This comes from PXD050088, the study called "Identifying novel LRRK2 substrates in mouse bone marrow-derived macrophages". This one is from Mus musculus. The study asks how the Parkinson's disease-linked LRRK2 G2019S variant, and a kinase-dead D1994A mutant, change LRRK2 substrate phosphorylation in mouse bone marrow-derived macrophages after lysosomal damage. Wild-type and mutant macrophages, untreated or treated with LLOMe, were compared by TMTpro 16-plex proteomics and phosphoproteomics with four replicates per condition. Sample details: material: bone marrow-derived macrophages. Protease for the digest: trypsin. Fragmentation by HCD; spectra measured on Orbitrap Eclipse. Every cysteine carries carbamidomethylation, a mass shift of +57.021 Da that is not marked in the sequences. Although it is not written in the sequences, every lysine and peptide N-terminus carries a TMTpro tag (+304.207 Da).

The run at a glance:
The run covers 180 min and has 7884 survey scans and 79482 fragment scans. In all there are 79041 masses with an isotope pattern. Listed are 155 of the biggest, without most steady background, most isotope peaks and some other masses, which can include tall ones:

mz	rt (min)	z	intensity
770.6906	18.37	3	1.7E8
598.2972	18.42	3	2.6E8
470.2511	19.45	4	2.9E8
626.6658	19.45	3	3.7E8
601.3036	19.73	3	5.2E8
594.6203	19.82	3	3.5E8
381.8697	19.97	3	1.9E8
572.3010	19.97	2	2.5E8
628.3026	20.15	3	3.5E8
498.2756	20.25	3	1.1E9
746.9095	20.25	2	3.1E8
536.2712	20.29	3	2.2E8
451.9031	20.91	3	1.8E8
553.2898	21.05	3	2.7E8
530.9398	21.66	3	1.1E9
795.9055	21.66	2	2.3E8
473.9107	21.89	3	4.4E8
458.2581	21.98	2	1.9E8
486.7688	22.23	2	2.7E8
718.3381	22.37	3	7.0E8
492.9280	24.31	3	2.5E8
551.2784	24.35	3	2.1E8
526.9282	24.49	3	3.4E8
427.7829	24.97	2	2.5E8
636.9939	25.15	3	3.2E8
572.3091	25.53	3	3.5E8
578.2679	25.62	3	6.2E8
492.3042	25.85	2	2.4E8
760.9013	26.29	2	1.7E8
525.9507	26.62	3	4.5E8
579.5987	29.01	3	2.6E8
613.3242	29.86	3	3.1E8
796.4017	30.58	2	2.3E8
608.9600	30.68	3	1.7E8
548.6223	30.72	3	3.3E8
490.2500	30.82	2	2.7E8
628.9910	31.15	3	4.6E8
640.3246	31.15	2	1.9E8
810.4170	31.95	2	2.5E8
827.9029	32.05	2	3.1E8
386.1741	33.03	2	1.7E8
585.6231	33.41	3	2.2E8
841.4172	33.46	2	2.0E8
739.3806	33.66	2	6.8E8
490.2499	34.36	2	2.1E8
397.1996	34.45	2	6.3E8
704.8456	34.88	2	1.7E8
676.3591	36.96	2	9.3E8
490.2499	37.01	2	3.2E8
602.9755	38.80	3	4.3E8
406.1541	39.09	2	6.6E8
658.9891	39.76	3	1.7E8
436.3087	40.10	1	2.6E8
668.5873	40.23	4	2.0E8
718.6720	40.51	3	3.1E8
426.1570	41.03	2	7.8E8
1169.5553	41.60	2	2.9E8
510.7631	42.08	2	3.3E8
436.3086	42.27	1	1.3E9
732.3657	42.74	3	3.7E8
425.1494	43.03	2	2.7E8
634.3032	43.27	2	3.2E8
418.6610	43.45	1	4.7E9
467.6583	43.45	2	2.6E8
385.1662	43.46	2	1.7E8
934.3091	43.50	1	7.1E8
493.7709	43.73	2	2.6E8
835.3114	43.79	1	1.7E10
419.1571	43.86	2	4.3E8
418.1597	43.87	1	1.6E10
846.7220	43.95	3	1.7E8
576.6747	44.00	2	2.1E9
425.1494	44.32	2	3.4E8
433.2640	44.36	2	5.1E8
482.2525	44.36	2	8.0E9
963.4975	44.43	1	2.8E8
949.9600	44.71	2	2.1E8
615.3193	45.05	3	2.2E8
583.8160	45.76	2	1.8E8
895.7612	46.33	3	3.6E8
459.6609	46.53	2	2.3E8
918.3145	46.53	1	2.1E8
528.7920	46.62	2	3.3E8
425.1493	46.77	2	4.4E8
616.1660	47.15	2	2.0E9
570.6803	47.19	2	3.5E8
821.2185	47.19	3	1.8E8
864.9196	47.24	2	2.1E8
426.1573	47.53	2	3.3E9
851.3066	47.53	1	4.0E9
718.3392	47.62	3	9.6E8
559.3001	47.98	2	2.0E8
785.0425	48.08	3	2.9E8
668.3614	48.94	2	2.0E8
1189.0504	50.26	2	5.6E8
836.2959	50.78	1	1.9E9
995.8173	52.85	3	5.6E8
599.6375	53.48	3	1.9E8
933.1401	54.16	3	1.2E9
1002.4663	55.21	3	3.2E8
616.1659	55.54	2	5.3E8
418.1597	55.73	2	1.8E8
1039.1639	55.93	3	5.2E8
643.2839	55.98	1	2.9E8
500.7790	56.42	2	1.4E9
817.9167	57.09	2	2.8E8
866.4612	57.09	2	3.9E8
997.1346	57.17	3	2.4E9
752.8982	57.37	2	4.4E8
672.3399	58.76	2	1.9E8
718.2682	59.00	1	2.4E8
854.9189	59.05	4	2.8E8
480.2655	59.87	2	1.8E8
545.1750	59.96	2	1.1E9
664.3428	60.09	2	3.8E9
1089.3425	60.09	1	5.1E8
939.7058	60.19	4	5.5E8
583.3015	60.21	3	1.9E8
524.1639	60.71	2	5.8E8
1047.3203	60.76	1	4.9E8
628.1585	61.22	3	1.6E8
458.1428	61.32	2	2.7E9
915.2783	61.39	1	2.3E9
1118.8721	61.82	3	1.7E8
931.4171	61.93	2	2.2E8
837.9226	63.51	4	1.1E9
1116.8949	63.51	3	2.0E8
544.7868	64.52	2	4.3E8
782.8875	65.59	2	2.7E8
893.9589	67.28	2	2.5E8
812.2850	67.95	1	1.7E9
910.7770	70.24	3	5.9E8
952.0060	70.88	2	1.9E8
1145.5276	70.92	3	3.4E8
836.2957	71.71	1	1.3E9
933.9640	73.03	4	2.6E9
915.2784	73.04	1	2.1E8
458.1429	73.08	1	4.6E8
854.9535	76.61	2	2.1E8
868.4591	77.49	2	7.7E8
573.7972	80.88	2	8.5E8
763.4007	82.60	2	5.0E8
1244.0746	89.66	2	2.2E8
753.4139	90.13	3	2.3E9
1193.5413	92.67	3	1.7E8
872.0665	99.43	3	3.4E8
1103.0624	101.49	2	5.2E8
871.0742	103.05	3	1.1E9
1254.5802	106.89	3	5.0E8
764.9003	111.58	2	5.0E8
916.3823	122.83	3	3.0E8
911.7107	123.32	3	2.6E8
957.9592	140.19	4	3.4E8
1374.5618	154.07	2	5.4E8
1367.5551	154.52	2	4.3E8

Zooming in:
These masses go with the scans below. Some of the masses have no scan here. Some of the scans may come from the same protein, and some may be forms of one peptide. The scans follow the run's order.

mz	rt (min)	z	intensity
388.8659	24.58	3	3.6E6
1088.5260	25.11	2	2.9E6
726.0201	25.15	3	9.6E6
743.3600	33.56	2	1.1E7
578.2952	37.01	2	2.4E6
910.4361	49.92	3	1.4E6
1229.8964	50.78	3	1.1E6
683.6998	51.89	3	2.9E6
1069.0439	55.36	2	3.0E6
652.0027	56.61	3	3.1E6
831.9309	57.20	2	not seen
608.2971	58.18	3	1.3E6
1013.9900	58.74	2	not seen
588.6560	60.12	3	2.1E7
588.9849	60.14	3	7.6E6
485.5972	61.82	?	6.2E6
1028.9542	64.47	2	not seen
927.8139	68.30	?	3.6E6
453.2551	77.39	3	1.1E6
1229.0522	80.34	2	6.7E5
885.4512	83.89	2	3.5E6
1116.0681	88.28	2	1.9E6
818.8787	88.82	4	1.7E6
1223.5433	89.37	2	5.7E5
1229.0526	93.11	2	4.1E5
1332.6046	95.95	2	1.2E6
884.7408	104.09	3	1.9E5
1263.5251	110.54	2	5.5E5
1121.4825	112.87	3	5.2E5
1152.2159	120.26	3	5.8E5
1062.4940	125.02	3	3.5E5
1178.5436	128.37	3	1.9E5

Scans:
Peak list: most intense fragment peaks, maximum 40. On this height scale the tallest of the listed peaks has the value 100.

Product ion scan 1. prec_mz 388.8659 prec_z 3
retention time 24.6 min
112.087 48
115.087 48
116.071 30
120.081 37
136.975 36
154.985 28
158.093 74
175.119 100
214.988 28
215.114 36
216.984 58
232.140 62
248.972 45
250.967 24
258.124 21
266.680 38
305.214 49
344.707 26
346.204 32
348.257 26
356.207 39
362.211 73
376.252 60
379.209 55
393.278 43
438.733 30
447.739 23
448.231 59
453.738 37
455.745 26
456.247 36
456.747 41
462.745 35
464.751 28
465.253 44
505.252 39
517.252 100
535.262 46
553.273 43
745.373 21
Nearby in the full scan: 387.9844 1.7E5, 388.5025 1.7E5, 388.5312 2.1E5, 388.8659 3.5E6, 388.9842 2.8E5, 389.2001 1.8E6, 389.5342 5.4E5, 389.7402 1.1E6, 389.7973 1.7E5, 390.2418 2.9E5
Interpreted peaks:
ion	m/z
imm(R-NH3)	112.087
imm(F)	120.081
y1-NH3	158.093
y1	175.119
y2-NH3	215.114
y2	232.140
b2++	266.680
tag ion	305.214
b4-H3PO4++	344.707
a1	348.257
precursor-H3PO4+++	356.207
b1	376.252
y3	379.209
y4-H3PO4	448.231
y5-H3PO4	535.262
Match: ARSS(ph)FGR - moderate, 70%; or ARS(ph)SFGR - very low, 30%
The fragments leave the site open.
From: Liprin-beta-1 (Ppfibp1, Q8C8U0)

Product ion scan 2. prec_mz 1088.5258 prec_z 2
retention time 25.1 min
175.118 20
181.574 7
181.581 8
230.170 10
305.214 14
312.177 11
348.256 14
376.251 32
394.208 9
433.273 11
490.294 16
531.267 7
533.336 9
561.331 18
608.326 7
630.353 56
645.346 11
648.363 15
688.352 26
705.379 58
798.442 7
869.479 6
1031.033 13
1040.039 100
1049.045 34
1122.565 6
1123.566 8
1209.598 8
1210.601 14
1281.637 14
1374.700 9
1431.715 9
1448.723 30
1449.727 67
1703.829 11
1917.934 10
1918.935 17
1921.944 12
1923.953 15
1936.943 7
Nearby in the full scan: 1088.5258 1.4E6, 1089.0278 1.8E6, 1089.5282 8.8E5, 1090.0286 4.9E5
Interpreted peaks:
ion	m/z
y1	175.118
tag ion	305.214
y2	312.177
a1	348.256
b1	376.251
int. QPPA	394.208
b2	433.273
b3	490.294
int. PPAQH	531.267
a4	533.336
b4	561.331
y5	608.326
b5-H3PO4	630.353
y6-NH3	688.352
y6	705.379
b7-H3PO4	798.442
b8-H3PO4	869.479
y10	1122.565
y10 isotope	1123.566
y11	1209.598
y14	1448.723
Match: AGGAS(ph)PAASSTTQPPAQHR - very high, 99%
From: Interferon regulatory factor 2-binding protein 1 (Irf2bp1, Q8R3Y8)

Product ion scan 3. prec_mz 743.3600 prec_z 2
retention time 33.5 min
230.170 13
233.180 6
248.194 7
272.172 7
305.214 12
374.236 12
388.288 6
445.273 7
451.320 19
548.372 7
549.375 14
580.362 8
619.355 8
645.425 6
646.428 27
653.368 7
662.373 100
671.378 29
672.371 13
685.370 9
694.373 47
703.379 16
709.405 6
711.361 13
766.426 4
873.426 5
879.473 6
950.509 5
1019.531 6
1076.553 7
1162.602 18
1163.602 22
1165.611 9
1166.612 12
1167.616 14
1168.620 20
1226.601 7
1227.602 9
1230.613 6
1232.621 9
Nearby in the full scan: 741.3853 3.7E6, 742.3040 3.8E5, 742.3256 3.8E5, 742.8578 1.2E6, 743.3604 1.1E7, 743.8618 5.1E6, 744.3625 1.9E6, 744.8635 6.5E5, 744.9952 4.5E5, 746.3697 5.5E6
Interpreted peaks:
ion	m/z
tag ion	305.214
b2-H3PO4	445.273
y1	451.320
y2	580.362
precursor-H3PO4++	694.373
y3	709.405
precursor-CH4SO++	711.361
y5-CH4SO	879.473
y6-CH4SO	950.509
Match: S(ph)ASM(ox)EEK - high, 95%
From: Regulator of nonsense transcripts 2 (Upf2, A2AT37)

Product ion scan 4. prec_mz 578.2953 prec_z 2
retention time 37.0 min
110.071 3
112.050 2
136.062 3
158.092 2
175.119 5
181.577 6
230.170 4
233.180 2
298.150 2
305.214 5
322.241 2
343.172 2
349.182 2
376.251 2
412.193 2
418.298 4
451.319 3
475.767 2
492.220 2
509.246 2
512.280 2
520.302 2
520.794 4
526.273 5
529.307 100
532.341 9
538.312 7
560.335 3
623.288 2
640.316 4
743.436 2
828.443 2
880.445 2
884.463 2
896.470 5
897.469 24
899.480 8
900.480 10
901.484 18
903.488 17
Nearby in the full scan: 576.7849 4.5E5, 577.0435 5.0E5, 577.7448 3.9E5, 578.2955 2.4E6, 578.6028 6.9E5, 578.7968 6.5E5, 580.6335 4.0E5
Interpreted peaks:
ion	m/z
y1-NH3	158.092
y1	175.119
tag ion	305.214
b1	418.298
y5-H3PO4	526.273
precursor-H3PO4++	529.307
b2	532.341
y6-H3PO4	640.316
b4	743.436
Match: LNPNAS(ph)R - high, 95%
From: RNA-binding protein NOB1 (Nob1, Q8BW10)

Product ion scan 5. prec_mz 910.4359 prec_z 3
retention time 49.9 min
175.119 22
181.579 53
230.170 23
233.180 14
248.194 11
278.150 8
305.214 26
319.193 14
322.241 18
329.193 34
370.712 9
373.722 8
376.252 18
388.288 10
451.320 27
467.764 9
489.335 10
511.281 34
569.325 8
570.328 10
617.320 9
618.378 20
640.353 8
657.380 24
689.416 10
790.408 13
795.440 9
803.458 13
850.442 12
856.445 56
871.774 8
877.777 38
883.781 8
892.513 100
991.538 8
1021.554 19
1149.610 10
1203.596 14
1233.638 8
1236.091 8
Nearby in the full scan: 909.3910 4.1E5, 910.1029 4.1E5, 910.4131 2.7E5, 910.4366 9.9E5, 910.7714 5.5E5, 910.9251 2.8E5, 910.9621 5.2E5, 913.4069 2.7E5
Interpreted peaks:
ion	m/z
y1	175.119
tag ion	305.214
y5++	329.193
y6-H3PO4++	370.712
b1	376.252
y8-H3PO4++	467.764
b2	489.335
y9-H3PO4++	511.281
y11-H3PO4++	617.320
b3	618.378
y5-NH3	640.353
y5	657.380
b4	689.416
b6	803.458
b8	991.538
y9-H3PO4	1021.554
b10	1149.610
y11-H3PO4	1233.638
Match: ALEAGGSTSAM(ox)TPDSPPT(ph)PTQRR as its M+1 isotope - high, 95%
From: Interferon gamma receptor 1 (Ifngr1, P15261)

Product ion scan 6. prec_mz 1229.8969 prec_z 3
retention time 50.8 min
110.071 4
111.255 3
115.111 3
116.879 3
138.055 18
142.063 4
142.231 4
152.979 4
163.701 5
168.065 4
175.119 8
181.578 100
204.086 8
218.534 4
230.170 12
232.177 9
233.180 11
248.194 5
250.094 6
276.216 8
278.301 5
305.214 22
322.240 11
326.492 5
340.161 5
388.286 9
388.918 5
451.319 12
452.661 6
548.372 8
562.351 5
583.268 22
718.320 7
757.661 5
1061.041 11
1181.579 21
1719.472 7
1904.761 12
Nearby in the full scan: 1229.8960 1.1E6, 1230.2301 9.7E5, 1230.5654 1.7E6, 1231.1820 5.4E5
Interpreted peaks: none made
Match: not identified

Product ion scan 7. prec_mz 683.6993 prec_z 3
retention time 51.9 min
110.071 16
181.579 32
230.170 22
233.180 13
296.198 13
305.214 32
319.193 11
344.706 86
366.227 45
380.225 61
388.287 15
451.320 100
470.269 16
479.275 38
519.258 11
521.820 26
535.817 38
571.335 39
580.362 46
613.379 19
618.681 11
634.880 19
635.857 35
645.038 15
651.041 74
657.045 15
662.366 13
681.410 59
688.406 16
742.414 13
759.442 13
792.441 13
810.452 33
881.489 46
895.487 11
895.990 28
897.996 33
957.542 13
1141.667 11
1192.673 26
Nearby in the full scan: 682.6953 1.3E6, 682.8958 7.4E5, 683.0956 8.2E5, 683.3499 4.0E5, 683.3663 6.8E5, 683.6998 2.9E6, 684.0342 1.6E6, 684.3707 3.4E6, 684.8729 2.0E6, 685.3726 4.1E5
Interpreted peaks:
ion	m/z
tag ion	305.214
b4-H3PO4++	344.706
b5-H3PO4++	380.225
y1	451.320
b7-H3PO4++	479.275
b7-H2O++	519.258
b8-H3PO4++	535.817
b9-H3PO4++	571.335
y2	580.362
b10-H3PO4++	635.857
precursor-H3PO4+++	651.041
y3	681.410
b4-H3PO4	688.406
b5-H3PO4	759.442
y4-H2O	792.441
y4	810.452
y5	881.489
b7-H3PO4	957.542
b9-H3PO4	1141.667
y8	1192.673
Match: RSAS(ph)APTLAETEK - high, 95%; or RS(ph)ASAPTLAETEK - very low, 5%
The fragments leave the site open.
From: a variant or close relative of Liprin-beta-1 (Ppfibp1, Q8C8U0)

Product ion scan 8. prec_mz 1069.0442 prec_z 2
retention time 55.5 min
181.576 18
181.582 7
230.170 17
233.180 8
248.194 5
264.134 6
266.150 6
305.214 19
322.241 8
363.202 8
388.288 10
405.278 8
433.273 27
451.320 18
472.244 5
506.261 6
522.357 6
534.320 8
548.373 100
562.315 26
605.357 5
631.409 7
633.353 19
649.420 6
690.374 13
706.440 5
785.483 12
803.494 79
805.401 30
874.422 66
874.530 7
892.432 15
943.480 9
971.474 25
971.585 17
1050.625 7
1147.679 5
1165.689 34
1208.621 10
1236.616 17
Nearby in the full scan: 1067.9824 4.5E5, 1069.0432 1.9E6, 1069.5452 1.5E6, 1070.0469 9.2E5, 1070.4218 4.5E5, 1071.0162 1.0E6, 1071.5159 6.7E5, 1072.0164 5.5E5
Interpreted peaks:
ion	m/z
int. PPA	266.150
tag ion	305.214
int. PPPA	363.202
a1	405.278
b1	433.273
y1	451.320
a2	534.320
y2	548.373
b2	562.315
a3	605.357
y3-H2O	631.409
b3	633.353
y3	649.420
b4	690.374
y4	706.440
y5-H2O	785.483
y5	803.494
b5	805.401
b6-H3PO4	874.422
y6	874.530
b7-H3PO4	971.474
y7	971.585
y8-H2O	1050.625
y9-H2O	1147.679
y9	1165.689
b10-H3PO4	1236.616
Match: QEAGDS(ph)PPPAPGTPK - very high, 99%
From: Transcription initiation factor TFIID subunit 6 (Taf6, Q62311)

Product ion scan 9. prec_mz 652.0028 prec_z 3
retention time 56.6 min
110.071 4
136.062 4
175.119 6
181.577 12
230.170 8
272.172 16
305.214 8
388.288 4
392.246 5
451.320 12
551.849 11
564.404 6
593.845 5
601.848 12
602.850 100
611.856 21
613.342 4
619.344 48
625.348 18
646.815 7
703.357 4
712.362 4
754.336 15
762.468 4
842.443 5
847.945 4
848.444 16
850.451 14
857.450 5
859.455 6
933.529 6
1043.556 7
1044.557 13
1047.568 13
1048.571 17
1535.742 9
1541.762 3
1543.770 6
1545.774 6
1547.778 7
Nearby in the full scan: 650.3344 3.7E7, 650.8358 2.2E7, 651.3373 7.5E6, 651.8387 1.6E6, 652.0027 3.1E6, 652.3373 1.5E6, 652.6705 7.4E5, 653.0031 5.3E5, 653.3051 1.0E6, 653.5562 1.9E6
Interpreted peaks:
ion	m/z
tag ion	305.214
b1	392.246
y1	451.320
y7-H3PO4++	551.849
y2	564.404
precursor-H3PO4+++	619.344
b9-H3PO4++	646.815
b10-H3PO4++	703.357
b4	754.336
y4-H3PO4	762.468
y4-H2O	842.443
Match: SCSDLARES(ph)LK - very high, 99%
From: [F-actin]-monooxygenase MICAL1 (Mical1, Q8VDP3)

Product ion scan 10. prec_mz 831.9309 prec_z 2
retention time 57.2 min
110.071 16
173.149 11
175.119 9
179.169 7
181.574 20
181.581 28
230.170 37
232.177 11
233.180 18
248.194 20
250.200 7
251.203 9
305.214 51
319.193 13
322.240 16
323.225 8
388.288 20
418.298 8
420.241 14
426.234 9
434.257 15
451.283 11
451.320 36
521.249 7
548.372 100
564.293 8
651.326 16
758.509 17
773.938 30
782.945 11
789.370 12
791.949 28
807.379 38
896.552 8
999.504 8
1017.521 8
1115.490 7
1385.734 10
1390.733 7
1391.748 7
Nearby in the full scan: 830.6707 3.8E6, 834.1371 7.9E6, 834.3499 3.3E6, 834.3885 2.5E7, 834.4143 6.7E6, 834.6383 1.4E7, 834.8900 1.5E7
Interpreted peaks:
ion	m/z
tag ion	305.214
b1	420.241
y1	451.320
y2	548.372
b3	564.293
b4	651.326
y4	758.509
precursor-H3PO4++	782.945
b6-H3PO4	807.379
b8-H3PO4	1017.521
b8	1115.490
Match: DSGSSS(ph)PLPK - moderate, 80%; or DSGSS(ph)SPLPK - very low, 15%
The fragments leave the site open.
From: Glucocorticoid-induced transcript 1 protein (Glcci1, Q8K3I9)

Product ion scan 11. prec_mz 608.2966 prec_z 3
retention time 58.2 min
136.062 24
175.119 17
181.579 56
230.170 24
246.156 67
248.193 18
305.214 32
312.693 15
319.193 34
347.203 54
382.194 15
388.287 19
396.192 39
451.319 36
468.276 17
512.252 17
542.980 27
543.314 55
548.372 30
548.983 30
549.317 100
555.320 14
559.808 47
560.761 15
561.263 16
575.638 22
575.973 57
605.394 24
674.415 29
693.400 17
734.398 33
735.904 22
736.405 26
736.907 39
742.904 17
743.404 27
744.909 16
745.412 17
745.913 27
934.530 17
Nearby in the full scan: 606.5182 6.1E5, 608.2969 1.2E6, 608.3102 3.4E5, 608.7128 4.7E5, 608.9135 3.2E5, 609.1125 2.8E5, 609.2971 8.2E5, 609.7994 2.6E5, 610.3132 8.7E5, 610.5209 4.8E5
Interpreted peaks:
ion	m/z
tag ion	305.214
b2++	312.693
b3-H3PO4++	347.203
b3++	396.192
y1	451.319
b1	468.276
y2	548.372
b6-H3PO4++	560.761
b6-H3PO4++ isotope	561.263
precursor-H3PO4+++	575.638
y3	605.394
y4-H3PO4	674.415
b3-H3PO4	693.400
y6-H3PO4	934.530
Match: YRS(ph)PYS(ph)GPK - very high, 98%
From: RNA-binding protein 39 (Rbm39, Q8VH51)

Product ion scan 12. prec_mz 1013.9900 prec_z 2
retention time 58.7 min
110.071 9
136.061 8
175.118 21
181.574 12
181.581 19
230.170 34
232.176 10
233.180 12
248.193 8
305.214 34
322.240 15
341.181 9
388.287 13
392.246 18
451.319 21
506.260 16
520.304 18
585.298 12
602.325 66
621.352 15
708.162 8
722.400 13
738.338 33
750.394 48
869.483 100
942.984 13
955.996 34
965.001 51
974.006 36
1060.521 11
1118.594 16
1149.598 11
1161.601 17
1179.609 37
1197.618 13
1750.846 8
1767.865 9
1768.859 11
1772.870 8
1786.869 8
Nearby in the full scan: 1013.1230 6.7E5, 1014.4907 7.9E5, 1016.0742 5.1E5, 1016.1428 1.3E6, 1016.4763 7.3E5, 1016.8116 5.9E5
Interpreted peaks:
ion	m/z
y1	175.118
tag ion	305.214
int. PSGV	341.181
b1	392.246
b2	520.304
y6-NH3	585.298
y6	602.325
b3	621.352
a4	722.400
b4	750.394
y9	869.483
precursor-H3PO4++	965.001
b8-H3PO4	1060.521
y13-H3PO4	1179.609
Match: SQTEPGSS(ph)PGIPSGVSR - moderate, 75%; or SQTEPGS(ph)SPGIPSGVSR - very low, 15%
The fragments leave the site open.
From: 3-phosphoinositide-dependent protein kinase 1 (Pdpk1, Q9Z2A0)

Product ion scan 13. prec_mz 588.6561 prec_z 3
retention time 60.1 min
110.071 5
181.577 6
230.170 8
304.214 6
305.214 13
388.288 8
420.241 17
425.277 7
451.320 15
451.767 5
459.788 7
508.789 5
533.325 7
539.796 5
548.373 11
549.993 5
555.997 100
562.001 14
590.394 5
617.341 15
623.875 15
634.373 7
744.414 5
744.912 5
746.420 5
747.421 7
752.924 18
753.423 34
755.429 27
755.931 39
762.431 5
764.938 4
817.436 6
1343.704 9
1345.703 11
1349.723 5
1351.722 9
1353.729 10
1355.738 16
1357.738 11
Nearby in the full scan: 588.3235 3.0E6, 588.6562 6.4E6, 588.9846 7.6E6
Interpreted peaks:
ion	m/z
y2++	304.214
tag ion	305.214
b1	420.241
y4++	425.277
y1	451.320
y5-H3PO4++	459.788
b2	533.325
precursor-H3PO4+++	555.997
y2-NH3	590.394
y8-H3PO4++	623.875
b3	634.373
b5-H3PO4	817.436
Match: DLTNS(ph)LERK - very high, 99%
From: TNFAIP3 interacting protein 3 (Tnip3, A0A1D5RMN0)

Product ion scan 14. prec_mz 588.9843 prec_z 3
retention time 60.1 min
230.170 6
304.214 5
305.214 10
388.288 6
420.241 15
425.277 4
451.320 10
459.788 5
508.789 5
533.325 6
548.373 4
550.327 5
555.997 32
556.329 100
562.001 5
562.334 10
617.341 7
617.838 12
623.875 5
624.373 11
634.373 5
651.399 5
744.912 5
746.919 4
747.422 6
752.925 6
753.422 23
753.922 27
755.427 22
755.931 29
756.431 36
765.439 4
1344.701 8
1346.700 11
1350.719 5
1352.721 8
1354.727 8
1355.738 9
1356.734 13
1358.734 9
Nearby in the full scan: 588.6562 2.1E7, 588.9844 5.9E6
Interpreted peaks:
ion	m/z
y2++	304.214
tag ion	305.214
b1	420.241
y4++	425.277
y1	451.320
y5-H3PO4++	459.788
b2	533.325
precursor-H3PO4+++	555.997
precursor-H3PO4+++ isotope	556.329
y8-H3PO4++	623.875
y8-H3PO4++ isotope	624.373
b3	634.373
Match: DLTNS(ph)LERK as its M+1 isotope - low, 45%
From: TNFAIP3 interacting protein 3 (Tnip3, A0A1D5RMN0), if the peptide is right

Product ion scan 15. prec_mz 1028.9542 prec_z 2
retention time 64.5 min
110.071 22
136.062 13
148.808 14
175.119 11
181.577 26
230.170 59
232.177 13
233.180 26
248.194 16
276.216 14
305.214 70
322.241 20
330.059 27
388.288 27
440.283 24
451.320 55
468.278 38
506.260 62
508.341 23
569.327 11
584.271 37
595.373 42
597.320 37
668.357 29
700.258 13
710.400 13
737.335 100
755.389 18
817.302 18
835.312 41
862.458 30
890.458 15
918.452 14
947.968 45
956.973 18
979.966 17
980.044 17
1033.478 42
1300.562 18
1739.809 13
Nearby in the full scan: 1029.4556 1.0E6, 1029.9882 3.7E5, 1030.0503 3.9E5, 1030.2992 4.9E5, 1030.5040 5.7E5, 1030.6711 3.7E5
Interpreted peaks:
ion	m/z
tag ion	305.214
a1	440.283
y1	451.320
b1	468.278
y2	508.341
a2	569.327
y3	595.373
b2	597.320
b3	668.357
y4	710.400
b4	755.389
a5	890.458
b5	918.452
precursor-H3PO4++	979.966
b6	1033.478
Match: YEASYDM(ox)S(ph)DSGK - very high, 99%
From: ATP-dependent 6-phosphofructokinase, platelet type (Pfkp, Q9WUA3)

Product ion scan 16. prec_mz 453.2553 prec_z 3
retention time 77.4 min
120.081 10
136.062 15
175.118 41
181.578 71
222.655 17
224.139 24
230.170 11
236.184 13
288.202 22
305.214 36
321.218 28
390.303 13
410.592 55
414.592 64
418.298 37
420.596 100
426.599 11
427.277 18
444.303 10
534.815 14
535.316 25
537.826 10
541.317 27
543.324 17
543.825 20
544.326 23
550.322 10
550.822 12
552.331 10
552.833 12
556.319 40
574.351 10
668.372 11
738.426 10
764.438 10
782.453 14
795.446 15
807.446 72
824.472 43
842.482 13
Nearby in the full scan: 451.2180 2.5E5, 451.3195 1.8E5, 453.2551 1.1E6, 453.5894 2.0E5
Interpreted peaks:
ion	m/z
y1	175.118
y3++	222.655
y2	288.202
tag ion	305.214
a1	390.303
b1	418.298
precursor-H3PO4+++	420.596
y3-NH3	427.277
y3	444.303
y4-NH3	556.319
b3-H3PO4	574.351
y7-H3PO4	842.482
Match: LS(ph)SLERLR - low, 40%; or LSS(ph)LERLR - low, 40%
The fragments leave the site open.
From: [F-actin]-monooxygenase MICAL1 (Mical1, Q8VDP3), if the peptide is right

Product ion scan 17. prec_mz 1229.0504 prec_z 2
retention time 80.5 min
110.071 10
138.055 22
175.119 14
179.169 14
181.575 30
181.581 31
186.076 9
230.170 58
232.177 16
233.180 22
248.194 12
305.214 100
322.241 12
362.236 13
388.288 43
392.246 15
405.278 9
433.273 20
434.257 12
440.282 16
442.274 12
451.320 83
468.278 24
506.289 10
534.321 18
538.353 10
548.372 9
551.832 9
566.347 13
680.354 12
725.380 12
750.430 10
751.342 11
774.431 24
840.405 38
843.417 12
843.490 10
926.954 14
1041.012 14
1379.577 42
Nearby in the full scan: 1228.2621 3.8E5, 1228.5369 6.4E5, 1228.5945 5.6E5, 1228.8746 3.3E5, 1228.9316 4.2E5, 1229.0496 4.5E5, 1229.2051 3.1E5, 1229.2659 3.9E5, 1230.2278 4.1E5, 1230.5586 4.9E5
Interpreted peaks:
ion	m/z
tag ion	305.214
a1	440.282
y1	451.320
b1	468.278
y2	538.353
b3	725.380
b4	840.405
Match: YQEDPEDS(ph)YFSSSSK - very low, 35%; or YQEDPEDSYFS(ph)SSSK - very low, 20%; or YQEDPEDSYFSS(ph)SSK - very low, 20%; or YQEDPEDSYFSSS(ph)SK - very low, 10%
The fragments leave the site open.
From: ADP-ribosylation factor GTPase-activating protein 3 (Arfgap3, Q9D8S3), if the peptide is right

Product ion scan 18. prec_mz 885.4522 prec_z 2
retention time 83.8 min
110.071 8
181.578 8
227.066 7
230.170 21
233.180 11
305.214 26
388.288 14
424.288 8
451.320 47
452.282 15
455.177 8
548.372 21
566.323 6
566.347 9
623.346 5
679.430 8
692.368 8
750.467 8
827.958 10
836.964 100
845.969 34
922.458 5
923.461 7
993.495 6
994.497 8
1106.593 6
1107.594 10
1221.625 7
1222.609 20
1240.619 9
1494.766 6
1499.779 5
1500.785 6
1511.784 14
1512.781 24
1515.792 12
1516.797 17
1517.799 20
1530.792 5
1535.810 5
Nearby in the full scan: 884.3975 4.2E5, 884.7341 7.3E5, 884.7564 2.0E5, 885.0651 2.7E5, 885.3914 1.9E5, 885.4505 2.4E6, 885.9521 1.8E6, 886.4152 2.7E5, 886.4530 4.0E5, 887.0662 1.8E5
Interpreted peaks:
ion	m/z
tag ion	305.214
a1	424.288
y1	451.320
b1	452.282
b2	566.323
y2	566.347
b3	623.346
y3	679.430
b4-H3PO4	692.368
y4	750.467
b6-H3PO4	922.458
b7-H3PO4	993.495
Match: FNGS(ph)TEALDK - moderate, 80%; or FNGST(ph)EALDK - very low, 15%
The fragments leave the site open.
From: Neurabin-2 (Ppp1r9b, Q6R891)

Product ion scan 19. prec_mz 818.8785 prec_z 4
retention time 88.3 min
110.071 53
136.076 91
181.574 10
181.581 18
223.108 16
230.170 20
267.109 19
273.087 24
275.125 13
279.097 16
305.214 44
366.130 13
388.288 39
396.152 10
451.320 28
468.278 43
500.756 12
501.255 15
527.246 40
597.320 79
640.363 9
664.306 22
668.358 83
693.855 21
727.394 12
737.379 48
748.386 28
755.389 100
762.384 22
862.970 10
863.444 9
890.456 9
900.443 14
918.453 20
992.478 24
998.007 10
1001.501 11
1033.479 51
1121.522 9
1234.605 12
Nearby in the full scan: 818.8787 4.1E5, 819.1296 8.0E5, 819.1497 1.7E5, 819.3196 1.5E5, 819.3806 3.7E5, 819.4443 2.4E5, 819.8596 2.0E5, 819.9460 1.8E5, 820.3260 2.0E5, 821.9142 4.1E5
Relative to scan 15, this peptide measures about 1215.59 Da heavier. Recurring here: that scan's b1, b2, b3, b4, b5 and b6.
Interpreted peaks:
ion	m/z
imm(H)	110.071
imm(Y)	136.076
int. HE	267.109
int. HH	275.125
int. YD	279.097
tag ion	305.214
int. SYD	366.130
int. HEE	396.152
b1	468.278
y4	527.246
b2	597.320
a3	640.363
y5	664.306
b3	668.358
a4	727.394
b4-H2O	737.379
b4	755.389
a5	890.456
b5-H2O	900.443
b5	918.453
y8	992.478
y15-H3PO4++	998.007
b6	1033.479
y9	1121.522
y10	1234.605
Match: YEASYDM(ox)SDS(ph)GKLESLQHHEEL - low, 50%; or YEASYDM(ox)S(ph)DSGKLESLQHHEEL - low, 45%
The fragments leave the site open.
From: ATP-dependent 6-phosphofructokinase, platelet type (Pfkp, Q9WUA3)

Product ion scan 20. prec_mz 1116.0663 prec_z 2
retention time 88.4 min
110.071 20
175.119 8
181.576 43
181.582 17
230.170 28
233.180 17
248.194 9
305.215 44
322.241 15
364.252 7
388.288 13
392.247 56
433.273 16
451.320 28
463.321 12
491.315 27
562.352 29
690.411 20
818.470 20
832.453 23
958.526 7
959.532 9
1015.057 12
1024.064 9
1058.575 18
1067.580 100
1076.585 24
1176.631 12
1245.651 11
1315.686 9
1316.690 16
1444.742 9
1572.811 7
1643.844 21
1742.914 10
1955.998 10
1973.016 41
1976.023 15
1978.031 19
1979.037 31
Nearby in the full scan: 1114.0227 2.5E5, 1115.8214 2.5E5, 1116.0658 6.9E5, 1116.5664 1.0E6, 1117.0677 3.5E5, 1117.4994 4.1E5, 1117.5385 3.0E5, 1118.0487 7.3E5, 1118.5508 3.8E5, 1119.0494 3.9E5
Interpreted peaks:
ion	m/z
tag ion	305.215
a1	364.252
b1	392.247
a2	463.321
b2	491.315
b3	562.352
b4	690.411
b5	818.470
y7	832.453
b7-H3PO4	958.526
b7-H3PO4 isotope	959.532
y12-H3PO4	1315.686
b15-H2O	1979.037
Match: SVAQQAS(ph)LTEQRLTVES - moderate, 75%; or SVAQQASLT(ph)EQRLTVES - very low, 15%
The fragments leave the site open.
From: Rap1 GTPase-GDP dissociation stimulator 1 (Rap1gds1, E9Q912)

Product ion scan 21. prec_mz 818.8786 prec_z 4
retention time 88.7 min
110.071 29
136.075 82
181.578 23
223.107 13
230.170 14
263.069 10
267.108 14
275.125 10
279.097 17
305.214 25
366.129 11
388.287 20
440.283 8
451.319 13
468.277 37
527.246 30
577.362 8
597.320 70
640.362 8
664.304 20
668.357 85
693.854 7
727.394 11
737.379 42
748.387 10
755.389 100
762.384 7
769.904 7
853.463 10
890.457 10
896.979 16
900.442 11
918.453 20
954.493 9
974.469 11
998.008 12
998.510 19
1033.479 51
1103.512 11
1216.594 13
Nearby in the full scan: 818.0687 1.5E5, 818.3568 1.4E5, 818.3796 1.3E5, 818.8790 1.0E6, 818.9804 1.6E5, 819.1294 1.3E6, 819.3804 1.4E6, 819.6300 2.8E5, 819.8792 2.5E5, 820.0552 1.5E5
Against scan 15, the neutral mass is about 1215.59 Da heavier. Shared peaks include that scan's b1, b2, b3, b4, b5 and b6.
Interpreted peaks:
ion	m/z
imm(H)	110.071
imm(Y)	136.075
int. DM(ox)	263.069
int. HE	267.108
int. HH	275.125
int. YD	279.097
tag ion	305.214
int. SYD	366.129
a1	440.283
b1	468.277
y4	527.246
int. SGK	577.362
b2	597.320
a3	640.362
y5	664.304
b3	668.357
a4	727.394
b4-H2O	737.379
b4	755.389
y12-H3PO4++	853.463
a5	890.457
y13-H3PO4++	896.979
b5-H2O	900.442
b5	918.453
y14-H3PO4++	954.493
y8-H3PO4	974.469
y15-H3PO4++	998.008
y15-H3PO4++ isotope	998.510
b6	1033.479
y9-H3PO4	1103.512
y10-H3PO4	1216.594
Match: YEASYDM(ox)SDSGKLES(ph)LQHHEEL - very high, 98%
From: ATP-dependent 6-phosphofructokinase, platelet type (Pfkp, Q9WUA3)

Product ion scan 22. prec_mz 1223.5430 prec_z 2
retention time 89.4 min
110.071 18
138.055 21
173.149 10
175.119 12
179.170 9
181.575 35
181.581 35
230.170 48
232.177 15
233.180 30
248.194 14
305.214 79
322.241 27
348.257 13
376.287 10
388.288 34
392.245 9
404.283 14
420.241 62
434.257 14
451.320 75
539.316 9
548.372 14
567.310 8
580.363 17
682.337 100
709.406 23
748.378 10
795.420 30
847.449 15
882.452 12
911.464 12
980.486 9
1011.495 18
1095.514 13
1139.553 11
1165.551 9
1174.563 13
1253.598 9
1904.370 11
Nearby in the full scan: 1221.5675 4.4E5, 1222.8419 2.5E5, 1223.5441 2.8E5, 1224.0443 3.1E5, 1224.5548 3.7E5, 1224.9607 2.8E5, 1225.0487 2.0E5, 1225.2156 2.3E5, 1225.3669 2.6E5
Interpreted peaks:
ion	m/z
tag ion	305.214
a1	392.245
b1	420.241
y1	451.320
a2	539.316
b2	567.310
y2	580.363
b3	682.337
y3	709.406
b4	795.420
b5	882.452
y5	911.464
y6-H3PO4	980.486
b6	1011.495
y7-H3PO4	1095.514
b7	1139.553
precursor-H3PO4++	1174.563
b8	1253.598
Match: DFDISEQNDS(ph)SDEEK - very high, 98%
From: DnaJ homolog subfamily C member 1 (Dnajc1, Q61712)

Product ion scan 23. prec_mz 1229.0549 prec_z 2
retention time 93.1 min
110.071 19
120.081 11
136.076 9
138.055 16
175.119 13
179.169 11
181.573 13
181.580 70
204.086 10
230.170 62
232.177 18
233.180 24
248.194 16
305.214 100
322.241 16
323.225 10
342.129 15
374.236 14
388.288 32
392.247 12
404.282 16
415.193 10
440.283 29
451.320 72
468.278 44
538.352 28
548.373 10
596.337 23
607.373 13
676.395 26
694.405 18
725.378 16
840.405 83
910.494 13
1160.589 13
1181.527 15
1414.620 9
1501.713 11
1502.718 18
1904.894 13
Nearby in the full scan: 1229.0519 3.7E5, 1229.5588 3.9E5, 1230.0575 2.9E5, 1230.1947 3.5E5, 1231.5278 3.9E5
Interpreted peaks:
ion	m/z
imm(F)	120.081
imm(Y)	136.076
tag ion	305.214
int. EDP	342.129
a1	440.283
y1	451.320
b1	468.278
y2	538.352
b2	596.337
y3-H3PO4	607.373
y4-H3PO4	694.405
b3	725.378
b4	840.405
b7	1181.527
Match: YQEDPEDSYFSSS(ph)SK - moderate, 80%; or YQEDPEDSYFSS(ph)SSK - very low, 10%
The fragments leave the site open.
From: ADP-ribosylation factor GTPase-activating protein 3 (Arfgap3, Q9D8S3)

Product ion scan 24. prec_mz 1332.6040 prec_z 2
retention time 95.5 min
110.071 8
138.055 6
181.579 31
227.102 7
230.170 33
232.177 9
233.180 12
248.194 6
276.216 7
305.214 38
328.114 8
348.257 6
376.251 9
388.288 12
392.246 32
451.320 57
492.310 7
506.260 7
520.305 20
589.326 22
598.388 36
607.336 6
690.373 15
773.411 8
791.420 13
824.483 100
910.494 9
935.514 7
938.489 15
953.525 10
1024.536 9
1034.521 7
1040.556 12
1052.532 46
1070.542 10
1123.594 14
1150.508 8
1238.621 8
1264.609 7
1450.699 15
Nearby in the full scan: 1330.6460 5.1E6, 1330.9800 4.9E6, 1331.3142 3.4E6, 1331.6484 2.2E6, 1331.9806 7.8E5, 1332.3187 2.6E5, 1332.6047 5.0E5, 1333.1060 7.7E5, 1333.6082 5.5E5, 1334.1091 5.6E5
Interpreted peaks:
ion	m/z
int. EP	227.102
tag ion	305.214
int. PDD	328.114
b1	392.246
y1	451.320
a2	492.310
b2	520.305
b3-H2O	589.326
y2	598.388
b3	607.336
b4-H3PO4	690.373
b5-H3PO4	791.420
y4	824.483
y5-H2O	935.514
b6-H3PO4	938.489
y5	953.525
y6	1040.556
b7-H3PO4	1052.532
y7-CH4SO	1123.594
b7	1150.508
y8-CH4SO	1238.621
b9-H3PO4	1264.609
y10-CH4SO	1450.699
Match: SQST(ph)TFNPDDM(ox)SEPEFK - low, 55%; or SQSTT(ph)FNPDDM(ox)SEPEFK - very low, 35%; or SQS(ph)TTFNPDDM(ox)SEPEFK - very low, 5%
The fragments leave the site open.
From: Liprin-beta-1 (Ppfibp1, Q8C8U0)

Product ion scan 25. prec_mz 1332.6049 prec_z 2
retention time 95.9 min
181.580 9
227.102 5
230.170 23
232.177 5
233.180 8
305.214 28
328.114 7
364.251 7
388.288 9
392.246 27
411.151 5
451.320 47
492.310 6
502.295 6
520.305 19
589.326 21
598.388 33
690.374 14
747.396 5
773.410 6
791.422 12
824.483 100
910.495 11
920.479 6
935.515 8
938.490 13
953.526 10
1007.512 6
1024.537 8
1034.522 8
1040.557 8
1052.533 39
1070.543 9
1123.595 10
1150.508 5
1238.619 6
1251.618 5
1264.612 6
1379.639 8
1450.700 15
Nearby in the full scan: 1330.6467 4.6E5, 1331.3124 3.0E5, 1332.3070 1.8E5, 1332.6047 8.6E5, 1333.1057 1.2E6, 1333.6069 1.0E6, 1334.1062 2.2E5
Interpreted peaks:
ion	m/z
int. EP	227.102
tag ion	305.214
int. PDD	328.114
a1	364.251
b1	392.246
y1	451.320
a2	492.310
b2-H2O	502.295
b2	520.305
b3-H3PO4	589.326
y2	598.388
b4-H3PO4	690.374
b5-H3PO4	791.422
y4	824.483
y5-H2O	935.515
b6-H3PO4	938.490
y5	953.526
y6	1040.557
b7-H3PO4	1052.533
y7-CH4SO	1123.595
b7	1150.508
y8-CH4SO	1238.619
b9-H3PO4	1264.612
b10-H3PO4	1379.639
y10-CH4SO	1450.700
Match: SQS(ph)TTFNPDDM(ox)SEPEFK - moderate, 65%; or SQST(ph)TFNPDDM(ox)SEPEFK - very low, 20%; or SQSTT(ph)FNPDDM(ox)SEPEFK - very low, 15%
The fragments leave the site open.
From: Liprin-beta-1 (Ppfibp1, Q8C8U0)

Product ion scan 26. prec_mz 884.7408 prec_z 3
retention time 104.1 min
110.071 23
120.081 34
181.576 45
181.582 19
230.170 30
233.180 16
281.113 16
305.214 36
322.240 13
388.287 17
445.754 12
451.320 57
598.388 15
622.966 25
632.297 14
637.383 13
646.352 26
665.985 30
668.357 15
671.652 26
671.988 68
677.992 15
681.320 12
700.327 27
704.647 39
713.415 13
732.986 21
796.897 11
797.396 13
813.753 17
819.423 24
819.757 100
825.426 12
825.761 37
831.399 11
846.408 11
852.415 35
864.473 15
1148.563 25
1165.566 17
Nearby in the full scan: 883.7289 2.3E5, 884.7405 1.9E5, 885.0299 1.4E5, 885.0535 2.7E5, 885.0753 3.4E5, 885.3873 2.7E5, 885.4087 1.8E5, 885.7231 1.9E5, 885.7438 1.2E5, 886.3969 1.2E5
Interpreted peaks:
ion	m/z
imm(F)	120.081
tag ion	305.214
y1	451.320
y3	637.383
b9-H3PO4++	646.352
b3	668.357
b12-H3PO4++	796.897
b12-H3PO4++ isotope	797.396
y6-H3PO4	864.473
y9-H3PO4	1165.566
Match: SFEILRGS(ph)DGEDSAS(ph)GEK - moderate, 65%; or SFEILRGS(ph)DGEDS(ph)ASGEK - very low, 20%
The fragments leave the site open.
From: Separin (Espl1, P60330)

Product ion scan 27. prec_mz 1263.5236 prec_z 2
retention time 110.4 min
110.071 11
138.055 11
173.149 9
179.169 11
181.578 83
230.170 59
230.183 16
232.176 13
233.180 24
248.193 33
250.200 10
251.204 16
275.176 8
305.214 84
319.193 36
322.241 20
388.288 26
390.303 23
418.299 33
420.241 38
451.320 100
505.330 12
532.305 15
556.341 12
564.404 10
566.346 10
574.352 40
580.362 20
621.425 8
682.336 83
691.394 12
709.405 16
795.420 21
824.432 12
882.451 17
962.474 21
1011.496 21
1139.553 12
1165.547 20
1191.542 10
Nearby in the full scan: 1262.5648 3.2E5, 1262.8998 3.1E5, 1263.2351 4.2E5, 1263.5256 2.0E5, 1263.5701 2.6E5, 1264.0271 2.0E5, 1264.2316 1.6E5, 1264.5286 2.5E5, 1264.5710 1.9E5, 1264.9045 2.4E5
Compared with scan 22, the neutral mass is about 79.96 Da heavier. The peaks in common include scan 22's b3, b4, b5, b6, b7, y1, y2 and y3.
Interpreted peaks:
ion	m/z
tag ion	305.214
b1	420.241
y1	451.320
y2	580.362
b3	682.336
y3-H2O	691.394
y3	709.405
b4	795.420
y4	824.432
b5	882.451
b6	1011.496
b7	1139.553
Match: DFDISEQNDS(ph)S(ph)DEEK - very high, 99%
From: DnaJ homolog subfamily C member 1 (Dnajc1, Q61712)

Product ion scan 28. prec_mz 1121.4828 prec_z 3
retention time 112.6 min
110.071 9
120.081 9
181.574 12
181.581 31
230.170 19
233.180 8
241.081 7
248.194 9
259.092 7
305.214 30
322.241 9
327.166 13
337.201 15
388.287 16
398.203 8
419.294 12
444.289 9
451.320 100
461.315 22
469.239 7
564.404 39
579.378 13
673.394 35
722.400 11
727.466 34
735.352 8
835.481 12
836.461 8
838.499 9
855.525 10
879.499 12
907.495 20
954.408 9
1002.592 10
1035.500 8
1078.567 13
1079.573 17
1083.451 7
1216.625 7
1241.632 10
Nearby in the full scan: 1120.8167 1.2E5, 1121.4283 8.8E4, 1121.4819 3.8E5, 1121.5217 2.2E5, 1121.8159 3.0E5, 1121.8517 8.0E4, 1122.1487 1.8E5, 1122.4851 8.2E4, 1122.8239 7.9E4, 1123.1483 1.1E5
Interpreted peaks: none made
Match: no reliable match

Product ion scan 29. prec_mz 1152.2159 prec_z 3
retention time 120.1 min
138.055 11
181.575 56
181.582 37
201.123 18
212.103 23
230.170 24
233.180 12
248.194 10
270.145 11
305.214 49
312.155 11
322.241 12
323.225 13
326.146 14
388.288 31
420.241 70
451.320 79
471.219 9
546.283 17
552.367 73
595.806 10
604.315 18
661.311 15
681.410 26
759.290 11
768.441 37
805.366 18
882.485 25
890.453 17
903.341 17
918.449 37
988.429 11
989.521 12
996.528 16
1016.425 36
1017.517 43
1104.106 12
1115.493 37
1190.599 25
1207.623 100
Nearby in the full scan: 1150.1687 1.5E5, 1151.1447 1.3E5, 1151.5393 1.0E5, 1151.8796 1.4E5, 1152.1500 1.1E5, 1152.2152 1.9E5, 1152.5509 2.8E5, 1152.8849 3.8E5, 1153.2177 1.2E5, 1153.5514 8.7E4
Interpreted peaks:
ion	m/z
int. SI	201.123
int. PN	212.103
tag ion	305.214
int. PNN	326.146
b1	420.241
y1	451.320
b3-H2O	546.283
y2	552.367
y8-NH3++	595.806
y8++	604.315
b4-H2O	661.311
y3	681.410
y4	768.441
b6-H2O	805.366
y5	882.485
b7-H2O	918.449
y6	996.528
b8-H2O	1017.517
y8-NH3	1190.599
y8	1207.623
Match: N(deam)GSDSGLVGS(ph)GSSISDLESLPNNNSETK - high, 90%
From: Interferon gamma receptor 1 (Ifngr1, P15261)

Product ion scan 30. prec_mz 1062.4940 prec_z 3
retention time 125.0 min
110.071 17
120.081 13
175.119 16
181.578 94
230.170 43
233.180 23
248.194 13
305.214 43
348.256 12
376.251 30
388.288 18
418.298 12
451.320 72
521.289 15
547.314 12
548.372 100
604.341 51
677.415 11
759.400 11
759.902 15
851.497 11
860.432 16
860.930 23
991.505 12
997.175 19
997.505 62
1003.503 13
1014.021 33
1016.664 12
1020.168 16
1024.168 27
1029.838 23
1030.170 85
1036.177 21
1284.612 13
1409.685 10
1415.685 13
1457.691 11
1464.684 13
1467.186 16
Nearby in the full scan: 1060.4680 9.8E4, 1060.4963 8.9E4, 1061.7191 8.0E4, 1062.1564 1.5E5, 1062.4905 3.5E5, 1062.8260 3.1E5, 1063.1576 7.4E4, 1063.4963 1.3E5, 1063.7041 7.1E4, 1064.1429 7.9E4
Interpreted peaks:
ion	m/z
imm(F)	120.081
y1	175.119
tag ion	305.214
b2	521.289
y6	604.341
y14++	759.400
y14++ isotope	759.902
y16++	860.432
y16++ isotope	860.930
precursor-H3PO4+++	1029.838
Match: TDAS(ph)SASSFLDSDELERTGIDLGTTGR - very low, 25%; or TDASS(ph)ASSFLDSDELERTGIDLGTTGR - very low, 20%; or TDASSAS(ph)SFLDSDELERTGIDLGTTGR - very low, 10%
The fragments leave the site open.
From: RNA-binding protein 39 (Rbm39, Q8VH51), if the peptide is right

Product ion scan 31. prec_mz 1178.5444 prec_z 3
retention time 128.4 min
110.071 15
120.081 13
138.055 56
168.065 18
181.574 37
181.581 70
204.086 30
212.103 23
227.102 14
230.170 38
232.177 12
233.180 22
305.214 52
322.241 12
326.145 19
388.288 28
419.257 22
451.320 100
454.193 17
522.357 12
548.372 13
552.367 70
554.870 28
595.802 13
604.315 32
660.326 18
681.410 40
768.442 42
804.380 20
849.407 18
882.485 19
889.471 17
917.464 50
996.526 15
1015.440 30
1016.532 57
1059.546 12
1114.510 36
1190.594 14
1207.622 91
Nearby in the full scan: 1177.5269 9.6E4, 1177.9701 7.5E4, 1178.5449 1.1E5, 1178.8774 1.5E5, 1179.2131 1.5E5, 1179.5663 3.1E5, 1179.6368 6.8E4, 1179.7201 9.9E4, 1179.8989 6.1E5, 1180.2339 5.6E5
Interpreted peaks:
ion	m/z
int. PN	212.103
tag ion	305.214
int. PNN	326.145
b1	419.257
y1	451.320
y2	552.367
y8-NH3++	595.802
y8++	604.315
b4-H3PO4	660.326
y3	681.410
y4	768.442
b6-H3PO4	804.380
y5	882.485
b7-H3PO4	917.464
y6	996.526
b7	1015.440
b8-H3PO4	1016.532
b8	1114.510
y8-NH3	1190.594
y8	1207.622
Match: NGS(ph)DSGLVGSGSSISDLES(ph)LPNNNSETK - very low, 10%; or NGS(ph)DSGLVGSGS(ph)SISDLESLPNNNSETK - very low, 10%; or NGS(ph)DSGLVGSGSS(ph)ISDLESLPNNNSETK - very low, 10%; or NGSDS(ph)GLVGSGSSISDLES(ph)LPNNNSETK - very low, 10%
The fragments leave the site open.
From: Interferon gamma receptor 1 (Ifngr1, P15261), if the peptide is right

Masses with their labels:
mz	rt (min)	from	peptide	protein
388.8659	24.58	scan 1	ARSS(ph)FGR (site uncertain)	Ppfibp1
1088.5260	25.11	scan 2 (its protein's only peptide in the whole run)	AGGAS(ph)PAASSTTQPPAQHR	Irf2bp1 (rests on one peptide)
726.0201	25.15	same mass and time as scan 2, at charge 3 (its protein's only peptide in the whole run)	AGGAS(ph)PAASSTTQPPAQHR	Irf2bp1 (rests on one peptide)
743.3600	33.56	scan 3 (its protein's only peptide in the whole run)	S(ph)ASM(ox)EEK	Upf2 (rests on one peptide)
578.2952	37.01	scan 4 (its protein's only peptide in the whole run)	LNPNAS(ph)R	Nob1 (rests on one peptide)
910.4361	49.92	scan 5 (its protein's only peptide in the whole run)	ALEAGGSTSAM(ox)TPDSPPT(ph)PTQRR as its M+1 isotope	Ifngr1 (rests on one peptide)
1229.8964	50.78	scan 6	not assigned	-
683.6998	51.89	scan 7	RSAS(ph)APTLAETEK (site uncertain)	a variant or close relative of Ppfibp1
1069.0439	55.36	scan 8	QEAGDS(ph)PPPAPGTPK	Taf6
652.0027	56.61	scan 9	SCSDLARES(ph)LK	Mical1
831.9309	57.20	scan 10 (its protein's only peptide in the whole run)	DSGSSS(ph)PLPK (site uncertain)	Glcci1 (rests on one peptide)
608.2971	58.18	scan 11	YRS(ph)PYS(ph)GPK	Rbm39
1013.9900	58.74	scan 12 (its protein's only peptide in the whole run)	SQTEPGSS(ph)PGIPSGVSR (site uncertain)	Pdpk1 (rests on one peptide)
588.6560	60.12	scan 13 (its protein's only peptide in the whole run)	DLTNS(ph)LERK	Tnip3 (rests on one peptide)
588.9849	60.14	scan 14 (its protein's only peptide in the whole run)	DLTNS(ph)LERK as its M+1 isotope (only a guess)	Tnip3, if the peptide is right (rests on one peptide)
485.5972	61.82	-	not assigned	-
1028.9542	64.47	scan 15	YEASYDM(ox)S(ph)DSGK	Pfkp
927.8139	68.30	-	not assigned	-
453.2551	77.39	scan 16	LS(ph)SLERLR (only a guess)	Mical1, if the peptide is right
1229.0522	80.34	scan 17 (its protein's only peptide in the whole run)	YQEDPEDS(ph)YFSSSSK (only a guess)	Arfgap3, if the peptide is right (rests on one peptide)
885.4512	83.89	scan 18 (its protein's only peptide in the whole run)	FNGS(ph)TEALDK (site uncertain)	Ppp1r9b (rests on one peptide)
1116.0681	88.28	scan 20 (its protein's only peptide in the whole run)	SVAQQAS(ph)LTEQRLTVES (site uncertain)	Rap1gds1 (rests on one peptide)
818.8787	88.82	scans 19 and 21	YEASYDM(ox)SDSGKLES(ph)LQHHEEL	Pfkp
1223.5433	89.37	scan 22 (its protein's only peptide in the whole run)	DFDISEQNDS(ph)SDEEK	Dnajc1 (rests on one peptide)
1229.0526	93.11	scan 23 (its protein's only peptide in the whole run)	YQEDPEDSYFSSS(ph)SK (site uncertain)	Arfgap3 (rests on one peptide)
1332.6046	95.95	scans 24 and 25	SQS(ph)TTFNPDDM(ox)SEPEFK (site uncertain)	Ppfibp1
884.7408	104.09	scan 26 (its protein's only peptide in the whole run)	SFEILRGS(ph)DGEDSAS(ph)GEK (site uncertain)	Espl1 (rests on one peptide)
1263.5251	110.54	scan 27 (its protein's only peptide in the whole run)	DFDISEQNDS(ph)S(ph)DEEK	Dnajc1 (rests on one peptide)
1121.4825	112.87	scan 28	not assigned	-
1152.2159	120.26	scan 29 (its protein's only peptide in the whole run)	N(deam)GSDSGLVGS(ph)GSSISDLESLPNNNSETK	Ifngr1 (rests on one peptide)
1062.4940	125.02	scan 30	TDAS(ph)SASSFLDSDELERTGIDLGTTGR (only a guess)	Rbm39, if the peptide is right
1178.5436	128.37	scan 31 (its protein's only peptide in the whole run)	NGS(ph)DSGLVGSGSSISDLES(ph)LPNNNSETK (only a guess)	Ifngr1, if the peptide is right (rests on one peptide)

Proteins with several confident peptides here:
- Scans 1, 7, 24 and 25: 3 peptides of Liprin-beta-1 (Ppfibp1, Q8C8U0) or of its close relatives.
- Scans 5 and 29: 2 peptides of Interferon gamma receptor 1 (Ifngr1, P15261). These scans cover residues 356-378 and 400-427 of its 477 residues. Scan 31 may belong here too.
- Scans 15, 19 and 21: 2 peptides of ATP-dependent 6-phosphofructokinase, platelet type (Pfkp, Q9WUA3). These scans cover residues 763-784 of its 784 residues.